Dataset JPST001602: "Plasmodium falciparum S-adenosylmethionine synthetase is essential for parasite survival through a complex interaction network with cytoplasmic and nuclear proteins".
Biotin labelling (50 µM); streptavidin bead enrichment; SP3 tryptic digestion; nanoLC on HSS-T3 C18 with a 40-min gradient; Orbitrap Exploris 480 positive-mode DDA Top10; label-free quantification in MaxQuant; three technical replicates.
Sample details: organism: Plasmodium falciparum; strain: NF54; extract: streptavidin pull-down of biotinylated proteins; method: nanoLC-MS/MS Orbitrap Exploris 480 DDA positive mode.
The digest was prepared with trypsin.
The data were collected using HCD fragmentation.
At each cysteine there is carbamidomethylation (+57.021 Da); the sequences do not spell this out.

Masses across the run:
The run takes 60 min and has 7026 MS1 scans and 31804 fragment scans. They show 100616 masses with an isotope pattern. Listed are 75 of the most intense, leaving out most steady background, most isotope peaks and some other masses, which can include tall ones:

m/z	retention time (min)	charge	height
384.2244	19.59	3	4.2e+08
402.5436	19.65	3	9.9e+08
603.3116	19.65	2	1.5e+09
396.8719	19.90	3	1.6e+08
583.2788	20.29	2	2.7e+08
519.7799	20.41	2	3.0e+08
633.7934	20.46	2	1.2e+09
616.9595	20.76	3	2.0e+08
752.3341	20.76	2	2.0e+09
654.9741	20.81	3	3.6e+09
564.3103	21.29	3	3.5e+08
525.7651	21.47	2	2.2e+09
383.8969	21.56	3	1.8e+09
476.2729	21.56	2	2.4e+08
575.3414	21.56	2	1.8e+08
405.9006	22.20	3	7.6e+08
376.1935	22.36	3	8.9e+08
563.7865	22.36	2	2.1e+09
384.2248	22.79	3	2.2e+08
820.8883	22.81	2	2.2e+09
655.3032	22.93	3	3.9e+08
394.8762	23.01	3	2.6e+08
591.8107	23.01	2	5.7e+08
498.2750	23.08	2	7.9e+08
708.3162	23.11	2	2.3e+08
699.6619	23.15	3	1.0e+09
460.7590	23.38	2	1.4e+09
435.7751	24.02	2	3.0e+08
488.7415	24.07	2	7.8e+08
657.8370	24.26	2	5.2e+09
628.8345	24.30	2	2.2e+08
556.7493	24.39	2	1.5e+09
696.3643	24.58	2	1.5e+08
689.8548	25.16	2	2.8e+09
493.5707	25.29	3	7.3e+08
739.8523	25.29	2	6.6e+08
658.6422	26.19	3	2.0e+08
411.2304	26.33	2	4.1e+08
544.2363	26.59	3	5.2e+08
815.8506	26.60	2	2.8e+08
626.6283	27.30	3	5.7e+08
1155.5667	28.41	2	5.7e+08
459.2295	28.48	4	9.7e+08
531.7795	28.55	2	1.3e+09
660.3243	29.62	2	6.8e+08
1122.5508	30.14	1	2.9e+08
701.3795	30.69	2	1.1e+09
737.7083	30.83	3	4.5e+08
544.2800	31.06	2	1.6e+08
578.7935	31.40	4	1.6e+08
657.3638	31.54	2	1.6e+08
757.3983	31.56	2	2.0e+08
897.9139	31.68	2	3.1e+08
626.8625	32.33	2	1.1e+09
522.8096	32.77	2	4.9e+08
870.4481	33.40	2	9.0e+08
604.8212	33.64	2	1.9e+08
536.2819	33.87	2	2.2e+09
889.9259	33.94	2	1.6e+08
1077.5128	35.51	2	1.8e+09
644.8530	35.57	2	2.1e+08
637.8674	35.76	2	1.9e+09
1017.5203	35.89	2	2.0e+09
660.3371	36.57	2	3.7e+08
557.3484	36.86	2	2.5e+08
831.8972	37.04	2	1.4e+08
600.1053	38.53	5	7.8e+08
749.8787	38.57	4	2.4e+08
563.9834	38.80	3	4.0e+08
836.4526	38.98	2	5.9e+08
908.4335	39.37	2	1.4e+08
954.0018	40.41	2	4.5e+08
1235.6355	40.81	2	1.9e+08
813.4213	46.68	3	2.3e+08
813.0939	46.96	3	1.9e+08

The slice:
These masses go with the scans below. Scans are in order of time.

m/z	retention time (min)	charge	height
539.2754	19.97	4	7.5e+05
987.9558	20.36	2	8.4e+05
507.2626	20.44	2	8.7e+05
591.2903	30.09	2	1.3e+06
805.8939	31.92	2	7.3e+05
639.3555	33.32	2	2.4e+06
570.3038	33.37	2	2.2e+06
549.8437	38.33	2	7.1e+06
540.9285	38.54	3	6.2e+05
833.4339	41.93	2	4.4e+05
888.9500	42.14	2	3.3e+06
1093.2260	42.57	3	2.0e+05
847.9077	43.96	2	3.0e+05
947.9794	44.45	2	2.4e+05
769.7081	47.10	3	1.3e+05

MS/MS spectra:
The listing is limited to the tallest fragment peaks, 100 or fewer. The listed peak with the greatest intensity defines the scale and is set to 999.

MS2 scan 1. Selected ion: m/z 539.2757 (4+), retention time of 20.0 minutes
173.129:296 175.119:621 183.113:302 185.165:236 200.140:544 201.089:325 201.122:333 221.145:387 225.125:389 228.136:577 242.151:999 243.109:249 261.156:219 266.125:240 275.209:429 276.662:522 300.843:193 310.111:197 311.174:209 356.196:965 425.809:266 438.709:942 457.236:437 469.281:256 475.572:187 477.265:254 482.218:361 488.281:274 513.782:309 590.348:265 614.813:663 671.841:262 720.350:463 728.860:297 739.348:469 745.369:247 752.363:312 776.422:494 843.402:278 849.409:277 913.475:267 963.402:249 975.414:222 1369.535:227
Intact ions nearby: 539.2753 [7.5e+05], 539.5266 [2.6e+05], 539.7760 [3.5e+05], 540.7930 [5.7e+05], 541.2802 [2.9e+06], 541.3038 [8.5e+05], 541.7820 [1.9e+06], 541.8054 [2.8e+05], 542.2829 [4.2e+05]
Peaks accounted for: y2 +KK (275.209); y4 +SD (477.265); y5 +I (590.348); y7 +AD (776.422); y8 +H (913.475); y8^2+ (457.236); y9^2+ +L (513.782); y11^2+ +SD (614.813); y12^2+ +N (671.841); y13^2+ +N (728.860); y15^2+ +TQ (843.402); b2 +IQ (242.151); b3 +N (356.196); b4 +I (469.281); y13-17^2+ (720.350); b2-17 (225.125); int(IS-28) (173.129); int(IS-18) (183.113); int(NI-28) (200.140); int(IS) (201.122); int(NI) (228.136); int(QN) (243.109)
Plausible peptides:
  IQNITQNNSDLHADISDKK | confident

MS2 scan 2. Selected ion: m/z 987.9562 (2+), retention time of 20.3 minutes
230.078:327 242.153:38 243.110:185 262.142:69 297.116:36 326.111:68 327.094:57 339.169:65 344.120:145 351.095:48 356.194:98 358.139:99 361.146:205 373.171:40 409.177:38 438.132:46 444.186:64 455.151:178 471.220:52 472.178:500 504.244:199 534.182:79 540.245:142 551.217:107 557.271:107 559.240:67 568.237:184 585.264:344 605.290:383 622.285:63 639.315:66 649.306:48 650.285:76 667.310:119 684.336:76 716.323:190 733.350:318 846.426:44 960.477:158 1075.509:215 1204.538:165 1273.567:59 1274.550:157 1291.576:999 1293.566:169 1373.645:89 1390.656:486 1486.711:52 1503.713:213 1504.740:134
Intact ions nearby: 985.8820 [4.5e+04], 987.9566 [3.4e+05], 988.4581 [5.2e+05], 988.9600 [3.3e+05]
Peaks accounted for: y2 +DK (262.142); y4 +NQ (504.244); y5 +T (605.290); y6 +Q (733.350); y7 +I (846.426); y8 +N (960.477); y9 +D (1075.509); y10 +E (1204.538); y11 +S (1291.576); y12 +V (1390.656); y13 +L (1503.713); b2 +ND (230.078); b3 +N (344.120); b4 +Q (472.178); b5 +L (585.264); b6 +V (684.336); y3-17 (373.171); y6-17 (716.323); y11-18 (1273.567); y11-17 (1274.550); y12-17 (1373.645); y13-17 (1486.711); b3-18 (326.111); b3-17 (327.094); b4-17 (455.151); b5-17 (568.237); b6-17 (667.310); a4 (444.186); a5 (557.271); int(NQ) (243.110); int(NQL) (356.194); int(DNQ) (358.139); int(DNQL) (471.220)
Plausible peptides:
  NDNQLVSEDNIQTNQDK | confident

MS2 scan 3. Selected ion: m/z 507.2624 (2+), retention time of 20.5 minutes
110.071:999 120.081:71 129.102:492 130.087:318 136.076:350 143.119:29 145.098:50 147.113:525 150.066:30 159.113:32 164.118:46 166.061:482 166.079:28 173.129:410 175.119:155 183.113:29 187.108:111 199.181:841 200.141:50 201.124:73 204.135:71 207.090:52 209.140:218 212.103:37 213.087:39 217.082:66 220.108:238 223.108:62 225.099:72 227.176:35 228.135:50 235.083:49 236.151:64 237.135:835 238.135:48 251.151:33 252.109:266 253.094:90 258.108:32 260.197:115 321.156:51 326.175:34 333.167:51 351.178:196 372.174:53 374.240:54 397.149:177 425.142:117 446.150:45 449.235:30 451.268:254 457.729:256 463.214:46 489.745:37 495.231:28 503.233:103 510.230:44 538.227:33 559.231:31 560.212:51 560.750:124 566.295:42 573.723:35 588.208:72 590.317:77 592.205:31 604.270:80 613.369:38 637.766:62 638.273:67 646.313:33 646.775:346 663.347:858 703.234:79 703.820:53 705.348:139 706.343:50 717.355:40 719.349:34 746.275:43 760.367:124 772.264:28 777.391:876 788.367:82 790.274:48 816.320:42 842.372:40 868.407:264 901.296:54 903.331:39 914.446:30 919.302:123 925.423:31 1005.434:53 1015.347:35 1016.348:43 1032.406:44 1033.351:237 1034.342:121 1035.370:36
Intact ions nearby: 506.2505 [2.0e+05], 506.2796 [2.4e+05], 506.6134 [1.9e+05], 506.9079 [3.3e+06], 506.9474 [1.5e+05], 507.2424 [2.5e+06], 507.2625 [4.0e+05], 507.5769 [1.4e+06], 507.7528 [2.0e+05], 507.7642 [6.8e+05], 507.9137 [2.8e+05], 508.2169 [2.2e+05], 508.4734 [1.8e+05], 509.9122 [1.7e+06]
Peaks accounted for: y1 +R (175.119); y3 +IY (451.268); y4 +D (566.295); y5 +P (663.347); y6 +N (777.391); y7 +H (914.446); y7^2+ (457.729); b2 +VH (237.135); b3 +N (351.178); y2-17 (321.156); y6-17 (760.367); b3-18 (333.167); a2 (209.140); H immonium (110.071); Y immonium (136.076)
Plausible peptides:
  VHNPDIYR | confident

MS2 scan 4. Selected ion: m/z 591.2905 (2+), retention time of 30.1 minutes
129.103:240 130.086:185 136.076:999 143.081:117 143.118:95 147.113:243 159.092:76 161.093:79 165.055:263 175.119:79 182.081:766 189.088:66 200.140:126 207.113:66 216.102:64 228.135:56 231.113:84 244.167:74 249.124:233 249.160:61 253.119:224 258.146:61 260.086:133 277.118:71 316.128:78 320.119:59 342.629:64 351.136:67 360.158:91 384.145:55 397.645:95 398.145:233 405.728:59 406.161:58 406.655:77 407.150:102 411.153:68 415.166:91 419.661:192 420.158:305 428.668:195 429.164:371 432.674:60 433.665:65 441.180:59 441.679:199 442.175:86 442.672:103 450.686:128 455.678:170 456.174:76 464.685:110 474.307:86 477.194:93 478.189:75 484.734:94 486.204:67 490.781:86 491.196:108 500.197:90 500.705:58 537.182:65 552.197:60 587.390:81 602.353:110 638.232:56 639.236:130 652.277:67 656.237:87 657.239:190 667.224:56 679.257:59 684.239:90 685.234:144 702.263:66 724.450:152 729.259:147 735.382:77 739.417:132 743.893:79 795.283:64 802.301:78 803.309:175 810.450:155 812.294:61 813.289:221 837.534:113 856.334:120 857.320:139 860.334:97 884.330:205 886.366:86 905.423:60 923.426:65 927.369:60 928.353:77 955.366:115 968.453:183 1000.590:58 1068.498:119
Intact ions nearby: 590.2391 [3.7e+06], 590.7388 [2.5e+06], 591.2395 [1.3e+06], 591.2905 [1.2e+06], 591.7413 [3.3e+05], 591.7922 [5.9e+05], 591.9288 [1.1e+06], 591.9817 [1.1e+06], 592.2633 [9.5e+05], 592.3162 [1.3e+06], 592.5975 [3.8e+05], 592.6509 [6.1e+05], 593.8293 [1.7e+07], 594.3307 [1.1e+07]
Peaks accounted for: none made
Plausible peptides: no peptide assigned

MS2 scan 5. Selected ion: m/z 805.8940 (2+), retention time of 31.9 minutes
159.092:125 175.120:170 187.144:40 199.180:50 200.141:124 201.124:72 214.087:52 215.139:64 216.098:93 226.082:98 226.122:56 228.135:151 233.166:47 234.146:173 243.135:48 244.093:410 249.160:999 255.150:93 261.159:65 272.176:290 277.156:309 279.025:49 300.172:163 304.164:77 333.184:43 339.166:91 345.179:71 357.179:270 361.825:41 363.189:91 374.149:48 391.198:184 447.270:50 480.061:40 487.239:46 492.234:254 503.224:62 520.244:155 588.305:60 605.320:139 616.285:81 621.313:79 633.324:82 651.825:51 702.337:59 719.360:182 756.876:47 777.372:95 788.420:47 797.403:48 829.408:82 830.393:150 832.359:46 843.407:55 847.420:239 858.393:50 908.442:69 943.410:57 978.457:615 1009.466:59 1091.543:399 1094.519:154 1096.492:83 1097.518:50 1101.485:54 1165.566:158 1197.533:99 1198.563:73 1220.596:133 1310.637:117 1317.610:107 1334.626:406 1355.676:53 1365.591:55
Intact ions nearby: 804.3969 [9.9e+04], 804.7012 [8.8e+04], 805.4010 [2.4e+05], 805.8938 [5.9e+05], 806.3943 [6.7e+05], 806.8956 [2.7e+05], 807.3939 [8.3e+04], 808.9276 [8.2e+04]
Peaks accounted for: y2 +SK (234.146); y3 +E (363.189); y4 +E (492.234); y5 +L (605.320); y6 +N (719.360); y7 +Q (847.420); y8 +M (978.457); y9 +L (1091.543); y10 +E (1220.596); y11 +N (1334.626); b2 +YI (277.156); b3 +N (391.198); b4 +E (520.244); b5 +L (633.324); y3-18 (345.179); y6-17 (702.337); y7-18 (829.408); y7-17 (830.393); y11-17 (1317.610); a2 (249.160); int(IN-28) (200.141); int(EL-28) (215.139); int(NE-28) (216.098); int(NE-18) (226.082); int(IN) (228.135); int(EL) (243.135); int(NE) (244.093); int(INE-18) (339.166); int(INE) (357.179); int(MQN) (374.149); int(LMQN) (487.239)
Plausible peptides:
  YINELMQNLEESK | confident

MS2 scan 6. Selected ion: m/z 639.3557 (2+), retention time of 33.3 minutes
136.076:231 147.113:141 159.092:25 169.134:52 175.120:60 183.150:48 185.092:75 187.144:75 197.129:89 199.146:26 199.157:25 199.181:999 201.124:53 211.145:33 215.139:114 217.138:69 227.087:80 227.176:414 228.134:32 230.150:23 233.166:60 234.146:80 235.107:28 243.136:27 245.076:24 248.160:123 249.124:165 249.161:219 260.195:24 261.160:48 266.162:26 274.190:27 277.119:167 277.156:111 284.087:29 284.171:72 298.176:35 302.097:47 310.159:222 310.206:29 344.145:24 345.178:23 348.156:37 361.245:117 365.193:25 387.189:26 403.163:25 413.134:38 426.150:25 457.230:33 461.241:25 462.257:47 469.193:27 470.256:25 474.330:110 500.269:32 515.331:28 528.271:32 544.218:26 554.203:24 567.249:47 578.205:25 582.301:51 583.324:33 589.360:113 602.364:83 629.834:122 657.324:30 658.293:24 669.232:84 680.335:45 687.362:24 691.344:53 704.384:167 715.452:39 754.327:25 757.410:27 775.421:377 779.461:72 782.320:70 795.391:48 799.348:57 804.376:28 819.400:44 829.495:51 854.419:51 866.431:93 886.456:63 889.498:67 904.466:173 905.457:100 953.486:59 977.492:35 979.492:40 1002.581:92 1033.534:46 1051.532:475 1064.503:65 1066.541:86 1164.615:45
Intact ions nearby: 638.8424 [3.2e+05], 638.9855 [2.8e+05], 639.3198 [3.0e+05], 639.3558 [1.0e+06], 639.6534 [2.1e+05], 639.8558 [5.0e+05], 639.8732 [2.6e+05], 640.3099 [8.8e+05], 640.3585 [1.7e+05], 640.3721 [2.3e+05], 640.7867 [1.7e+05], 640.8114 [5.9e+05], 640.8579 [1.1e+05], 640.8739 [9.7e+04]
Peaks accounted for: y1 +K (147.113); y2 +T (248.160); y3 +L (361.245); y4 +I (474.330); y5 +D (589.360); y6 +N[+0.9840] (704.384); y7 +A (775.421); y8 +E (904.466); y9 +F (1051.532); y10 +I (1164.615); b2 +II (227.176); b7 (804.376); y2-18 (230.150); y6-17 (687.362); y7-18 (757.410); y8-18 (886.456); a2 (199.181); int(LT-28) (187.144); int(LT-18) (197.129); int(LT) (215.139); int(IF-28) (233.166); int(FE-28) (249.124); int(IF) (261.160); int(FE) (277.119); int(AN[+0.9840]D) (302.097); int(N[+0.9840]DI) (344.145); int(FEA) (348.156); int(N[+0.9840]DIL) (457.230); int(IFEA) (461.241)
Plausible peptides:
  IIFEAN[+0.9840]DILTK | confident

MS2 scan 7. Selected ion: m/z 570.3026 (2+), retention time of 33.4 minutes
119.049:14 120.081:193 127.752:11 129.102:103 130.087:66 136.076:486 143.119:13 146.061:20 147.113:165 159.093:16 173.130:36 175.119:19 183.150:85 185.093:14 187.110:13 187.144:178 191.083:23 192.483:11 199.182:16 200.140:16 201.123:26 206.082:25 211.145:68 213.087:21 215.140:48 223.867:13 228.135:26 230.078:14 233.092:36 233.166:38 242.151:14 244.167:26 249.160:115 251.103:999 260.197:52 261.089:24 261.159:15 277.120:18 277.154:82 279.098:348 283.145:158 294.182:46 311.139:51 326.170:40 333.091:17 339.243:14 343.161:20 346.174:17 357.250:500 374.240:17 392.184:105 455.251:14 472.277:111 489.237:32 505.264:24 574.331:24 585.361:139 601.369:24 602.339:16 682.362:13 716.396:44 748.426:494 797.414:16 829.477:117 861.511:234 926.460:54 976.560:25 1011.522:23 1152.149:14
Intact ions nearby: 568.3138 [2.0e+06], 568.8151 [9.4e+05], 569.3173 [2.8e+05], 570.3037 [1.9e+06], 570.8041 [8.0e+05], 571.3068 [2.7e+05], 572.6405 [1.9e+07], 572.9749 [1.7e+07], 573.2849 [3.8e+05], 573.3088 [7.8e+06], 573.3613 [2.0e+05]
Peaks accounted for: y1 +K (147.113); y2 +I (260.197); y3 +P (357.250); y4 +D (472.277); y5 +L (585.361); y6 +Y (748.426); y7 +I (861.511); b2 +DY (279.098); b3 +I (392.184); y1-18 (129.102); y1-17 (130.087); y3-18 (339.243); y4-17 (455.251); b2-18 (261.089); a2 (251.103); int(PI-28) (183.150); int(DP-28) (185.093); int(PI) (211.145); int(DP) (213.087); int(YI-28) (249.160); int(YI) (277.154); int(LDP) (326.170); int(YLDP) (489.237); int(IYLD) (505.264); Y immonium (136.076)
Plausible peptides:
  DYIYLDPIK | confident

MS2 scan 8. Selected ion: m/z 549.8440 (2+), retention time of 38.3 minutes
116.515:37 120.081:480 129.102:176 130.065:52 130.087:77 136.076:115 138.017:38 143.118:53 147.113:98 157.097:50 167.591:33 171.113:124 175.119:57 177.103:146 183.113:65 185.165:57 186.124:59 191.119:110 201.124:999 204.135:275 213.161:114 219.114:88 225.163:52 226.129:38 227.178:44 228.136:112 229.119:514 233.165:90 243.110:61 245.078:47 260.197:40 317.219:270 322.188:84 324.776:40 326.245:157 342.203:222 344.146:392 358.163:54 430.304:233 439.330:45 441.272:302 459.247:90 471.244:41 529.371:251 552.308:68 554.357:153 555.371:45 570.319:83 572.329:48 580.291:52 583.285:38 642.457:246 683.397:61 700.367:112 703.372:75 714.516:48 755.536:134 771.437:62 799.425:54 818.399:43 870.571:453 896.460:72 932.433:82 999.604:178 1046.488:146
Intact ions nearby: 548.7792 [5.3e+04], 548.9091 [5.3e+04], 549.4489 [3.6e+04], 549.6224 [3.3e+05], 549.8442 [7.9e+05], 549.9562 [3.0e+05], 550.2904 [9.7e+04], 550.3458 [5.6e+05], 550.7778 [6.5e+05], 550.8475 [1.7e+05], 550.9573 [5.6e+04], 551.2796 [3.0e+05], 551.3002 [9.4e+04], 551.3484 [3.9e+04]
Peaks accounted for: y1 +K (147.113); y2 +G (204.135); y3 +L (317.219); y4 +L (430.304); y5 +V (529.371); y6 +I (642.457); y7 +L (755.536); y8 +D (870.571); y9 +E (999.604); b2 +VE (229.119); b3 +D (344.146); b5 +LI (570.319); y1-18 (129.102); y1-17 (130.087); y2-18 (186.124); b5-18 (552.308); a2 (201.124); int(IV-28) (185.165); int(IV) (213.161); int(LI) (227.178); int(ED) (245.078); int(LIV) (326.245); int(DLI) (342.203); int(EDL) (358.163); int(LIVL) (439.330); int(DLIV) (441.272); int(EDLI) (471.244)
Plausible peptides:
  VEDLIVLLGK | confident
Likely also present: IGVAFLNNDMLHFR, charge 3, m/z 549.62; its peaks: b2 (171.113); y1 (175.119); y2 (322.188); y3 (459.247); y4 (572.329); y5 (703.372); y6 (818.399); y8 (1046.488)

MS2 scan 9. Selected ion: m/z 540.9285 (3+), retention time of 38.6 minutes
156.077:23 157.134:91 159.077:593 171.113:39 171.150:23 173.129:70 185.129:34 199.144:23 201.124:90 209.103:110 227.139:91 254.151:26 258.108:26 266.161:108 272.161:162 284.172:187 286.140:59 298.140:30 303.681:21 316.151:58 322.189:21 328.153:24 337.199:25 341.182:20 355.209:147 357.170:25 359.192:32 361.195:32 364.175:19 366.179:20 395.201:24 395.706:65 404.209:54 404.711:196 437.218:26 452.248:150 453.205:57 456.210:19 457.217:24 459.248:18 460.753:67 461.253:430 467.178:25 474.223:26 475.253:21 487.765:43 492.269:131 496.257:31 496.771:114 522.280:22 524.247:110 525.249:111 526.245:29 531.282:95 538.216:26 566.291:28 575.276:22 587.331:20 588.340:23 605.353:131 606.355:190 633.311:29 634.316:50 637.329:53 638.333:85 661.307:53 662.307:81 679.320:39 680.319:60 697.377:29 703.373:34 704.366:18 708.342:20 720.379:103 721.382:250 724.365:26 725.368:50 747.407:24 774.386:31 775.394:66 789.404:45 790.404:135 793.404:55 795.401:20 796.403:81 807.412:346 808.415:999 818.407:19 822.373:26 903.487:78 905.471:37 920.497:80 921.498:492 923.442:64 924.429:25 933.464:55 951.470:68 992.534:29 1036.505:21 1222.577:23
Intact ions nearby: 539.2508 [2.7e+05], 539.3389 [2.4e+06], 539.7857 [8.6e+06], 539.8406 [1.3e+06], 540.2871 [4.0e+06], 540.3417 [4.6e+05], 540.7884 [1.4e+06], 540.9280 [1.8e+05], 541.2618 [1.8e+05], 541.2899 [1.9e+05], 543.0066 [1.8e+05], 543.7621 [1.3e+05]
Peaks accounted for: none made
Plausible peptides: unknown

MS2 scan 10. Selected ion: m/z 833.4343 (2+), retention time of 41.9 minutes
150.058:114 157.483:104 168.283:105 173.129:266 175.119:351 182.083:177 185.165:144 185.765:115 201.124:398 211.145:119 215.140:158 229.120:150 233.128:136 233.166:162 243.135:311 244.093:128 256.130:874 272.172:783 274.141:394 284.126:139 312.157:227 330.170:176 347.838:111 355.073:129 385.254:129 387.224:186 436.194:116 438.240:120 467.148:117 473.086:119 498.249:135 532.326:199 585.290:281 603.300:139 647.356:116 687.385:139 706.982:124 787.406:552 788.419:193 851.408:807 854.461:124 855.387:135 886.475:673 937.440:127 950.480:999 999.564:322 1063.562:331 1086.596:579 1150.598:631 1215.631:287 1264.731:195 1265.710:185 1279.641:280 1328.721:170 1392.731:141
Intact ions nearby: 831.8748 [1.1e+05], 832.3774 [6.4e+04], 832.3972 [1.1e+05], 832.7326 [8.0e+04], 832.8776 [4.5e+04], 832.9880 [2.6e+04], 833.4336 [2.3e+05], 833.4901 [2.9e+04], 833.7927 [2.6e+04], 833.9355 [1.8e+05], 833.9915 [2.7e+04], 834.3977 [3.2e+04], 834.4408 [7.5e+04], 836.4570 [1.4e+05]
Peaks accounted for: y1 +R (175.119); y2 +P (272.172); y3 +L (385.254); y4 +F (532.326); y5 +D (647.356); y7 +GM[+15.9949] (851.408); y8 +V (950.480); y9 +I (1063.562); y10 +S (1150.598); y11 +E (1279.641); y12 +L (1392.731); b3 +SSV (274.141); b4 +L (387.224); b6 +ES (603.300); y7-64 (787.406); y8-64 (886.475); y9-64 (999.564); y10-64 (1086.596); y12-64 (1328.721); b3-18 (256.130); b6-18 (585.290); b9-18 (854.461); int(SI-28) (173.129); int(SI) (201.124); int(LP) (211.145); int(LE-28) (215.140); int(LE) (243.135); int(LES-18) (312.157); int(LES) (330.170)
Plausible peptides:
  SSVLESIVGM[+15.9949]DFLPR | confident

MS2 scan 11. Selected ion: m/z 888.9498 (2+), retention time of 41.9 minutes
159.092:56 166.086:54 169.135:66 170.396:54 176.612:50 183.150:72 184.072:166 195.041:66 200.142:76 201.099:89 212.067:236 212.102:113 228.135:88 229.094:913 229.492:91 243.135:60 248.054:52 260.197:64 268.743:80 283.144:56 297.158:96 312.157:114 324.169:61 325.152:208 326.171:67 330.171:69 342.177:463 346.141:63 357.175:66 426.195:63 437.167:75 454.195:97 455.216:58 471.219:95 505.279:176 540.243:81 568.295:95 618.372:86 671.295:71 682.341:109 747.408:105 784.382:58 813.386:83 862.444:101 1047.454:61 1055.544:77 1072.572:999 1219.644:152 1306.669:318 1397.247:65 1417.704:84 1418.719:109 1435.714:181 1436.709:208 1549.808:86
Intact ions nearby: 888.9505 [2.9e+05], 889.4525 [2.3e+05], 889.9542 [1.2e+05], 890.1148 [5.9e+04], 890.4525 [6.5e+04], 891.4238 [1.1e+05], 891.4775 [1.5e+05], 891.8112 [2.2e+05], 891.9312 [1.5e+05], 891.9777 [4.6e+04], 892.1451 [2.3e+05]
Peaks accounted for: y2 +LK (260.197); y4 +NM (505.279); y5 +L (618.372); y6 +E (747.408); y7 +D (862.444); y9 +PL (1072.572); y10 +F (1219.644); y11 +S (1306.669); y12 +E (1435.714); b2 +NN (229.094); b3 +L (342.177); b4 +E (471.219); y9-17 (1055.544); y12-18 (1417.704); b2-17 (212.067); b3-18 (324.169); b3-17 (325.152); b4-17 (454.195); b5-18 (540.243); a2 (201.099); int(NL) (228.135); int(LE) (243.135); int(PLD) (326.171); int(NLE) (357.175); int(PLDE) (455.216); int(PLDEL) (568.295); int(PLDELN) (682.341); y12-18 M+1 (1418.719); y12 M+1 (1436.709)
Plausible peptides:
  NNLESFPLDELNMLK | confident

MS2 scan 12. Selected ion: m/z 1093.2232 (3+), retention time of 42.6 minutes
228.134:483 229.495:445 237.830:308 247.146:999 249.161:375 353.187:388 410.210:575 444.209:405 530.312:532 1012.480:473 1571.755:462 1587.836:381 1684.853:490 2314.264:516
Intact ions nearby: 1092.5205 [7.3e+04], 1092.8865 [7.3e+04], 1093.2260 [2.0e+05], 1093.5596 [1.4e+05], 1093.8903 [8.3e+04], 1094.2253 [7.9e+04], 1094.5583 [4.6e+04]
Peaks accounted for: y4 (530.312); y14 (1684.853); b2 +FV (247.146); b3 +Y (410.210); int(NL) (228.134)
Plausible peptides:
  FVYLTENLEINQQIDDENDILNIHVFK selected as M+1 | tentative

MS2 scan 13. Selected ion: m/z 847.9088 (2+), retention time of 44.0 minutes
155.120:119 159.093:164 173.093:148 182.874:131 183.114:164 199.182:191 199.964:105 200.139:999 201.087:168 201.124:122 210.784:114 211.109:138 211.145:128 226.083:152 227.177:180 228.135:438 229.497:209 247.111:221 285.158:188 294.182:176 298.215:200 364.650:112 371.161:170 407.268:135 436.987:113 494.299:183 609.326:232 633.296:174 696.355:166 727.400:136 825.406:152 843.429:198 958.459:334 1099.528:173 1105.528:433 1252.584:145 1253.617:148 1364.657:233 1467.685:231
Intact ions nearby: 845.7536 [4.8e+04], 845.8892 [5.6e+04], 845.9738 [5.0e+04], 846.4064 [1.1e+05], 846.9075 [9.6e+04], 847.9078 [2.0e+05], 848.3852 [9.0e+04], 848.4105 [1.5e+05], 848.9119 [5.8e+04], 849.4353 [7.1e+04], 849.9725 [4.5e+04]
Peaks accounted for: y2 +FK (294.182); y3 +L (407.268); y4 +S (494.299); y5 +N[+0.9840] (609.326); y6 +S (696.355); y7 +F (843.429); y8 +D (958.459); y9 +F (1105.528); y10 +F (1252.584); y13 +GTG (1467.685); b2 +NL (228.135); b3 +G (285.158); y7-18 (825.406); b2-17 (211.109); a2 (200.139); int(SL-18) (183.114); int(SL) (201.124)
Plausible peptides:
  NLGTGFFDFSN[+0.9840]SLFK | confident

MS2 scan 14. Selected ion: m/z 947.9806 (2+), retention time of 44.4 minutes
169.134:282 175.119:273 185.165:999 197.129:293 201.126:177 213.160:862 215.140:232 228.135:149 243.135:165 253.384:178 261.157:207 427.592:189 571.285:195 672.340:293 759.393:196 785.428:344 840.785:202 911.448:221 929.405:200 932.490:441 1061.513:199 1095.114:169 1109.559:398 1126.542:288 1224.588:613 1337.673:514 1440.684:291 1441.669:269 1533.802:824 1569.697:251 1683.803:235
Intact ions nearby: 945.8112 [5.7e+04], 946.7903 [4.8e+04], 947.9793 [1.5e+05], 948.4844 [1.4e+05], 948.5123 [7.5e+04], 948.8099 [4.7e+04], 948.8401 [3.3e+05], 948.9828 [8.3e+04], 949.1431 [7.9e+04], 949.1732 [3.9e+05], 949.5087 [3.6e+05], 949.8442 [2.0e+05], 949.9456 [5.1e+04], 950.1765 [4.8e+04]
Peaks accounted for: y2 +NK (261.157); y4 +YF (571.285); y5 +T (672.340); y6 +L (785.428); y7 +F (932.490); y8 +E (1061.513); y9 +Y (1224.588); y11 +DT (1440.684); y12 +E (1569.697); b2 +LV (213.160); a2 (185.165); int(LT-18) (197.129); int(LT) (215.140); int(LE) (243.135)
Plausible peptides:
  LVLEDTYEFLTYFNK | confident

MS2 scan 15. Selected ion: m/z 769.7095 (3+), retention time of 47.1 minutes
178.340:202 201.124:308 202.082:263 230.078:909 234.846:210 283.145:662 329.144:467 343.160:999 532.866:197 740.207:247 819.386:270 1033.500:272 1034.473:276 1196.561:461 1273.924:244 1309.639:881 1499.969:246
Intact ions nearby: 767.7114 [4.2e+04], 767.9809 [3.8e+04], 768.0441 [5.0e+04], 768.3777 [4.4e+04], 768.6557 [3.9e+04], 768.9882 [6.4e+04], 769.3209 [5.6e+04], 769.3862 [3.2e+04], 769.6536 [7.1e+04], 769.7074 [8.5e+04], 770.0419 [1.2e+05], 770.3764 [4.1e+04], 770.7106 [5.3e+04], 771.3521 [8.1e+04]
Peaks accounted for: y6 (819.386); y8 +DV (1033.500); y9 +Y (1196.561); y10 +L (1309.639); b2 +ND (230.078); b3 +L (343.160); a2 (202.082); int(NDV) (329.144)
Plausible peptides:
  NDLVDINDVLYDVVNMYHR | fairly confident

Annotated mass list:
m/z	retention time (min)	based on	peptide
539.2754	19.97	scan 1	IQNITQNNSDLHADISDKK
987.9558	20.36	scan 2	NDNQLVSEDNIQTNQDK
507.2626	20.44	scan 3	VHNPDIYR
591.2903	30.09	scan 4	not assigned
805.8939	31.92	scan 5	YINELMQNLEESK
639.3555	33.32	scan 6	IIFEAN[+0.9840]DILTK
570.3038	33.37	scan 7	DYIYLDPIK
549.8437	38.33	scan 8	VEDLIVLLGK
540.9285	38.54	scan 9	not assigned
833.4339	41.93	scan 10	SSVLESIVGM[+15.9949]DFLPR
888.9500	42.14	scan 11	NNLESFPLDELNMLK
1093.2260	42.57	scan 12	FVYLTENLEINQQIDDENDILNIHVFK selected as M+1 (uncertain)
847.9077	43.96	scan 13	NLGTGFFDFSN[+0.9840]SLFK
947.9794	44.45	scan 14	LVLEDTYEFLTYFNK
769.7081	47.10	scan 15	NDLVDINDVLYDVVNMYHR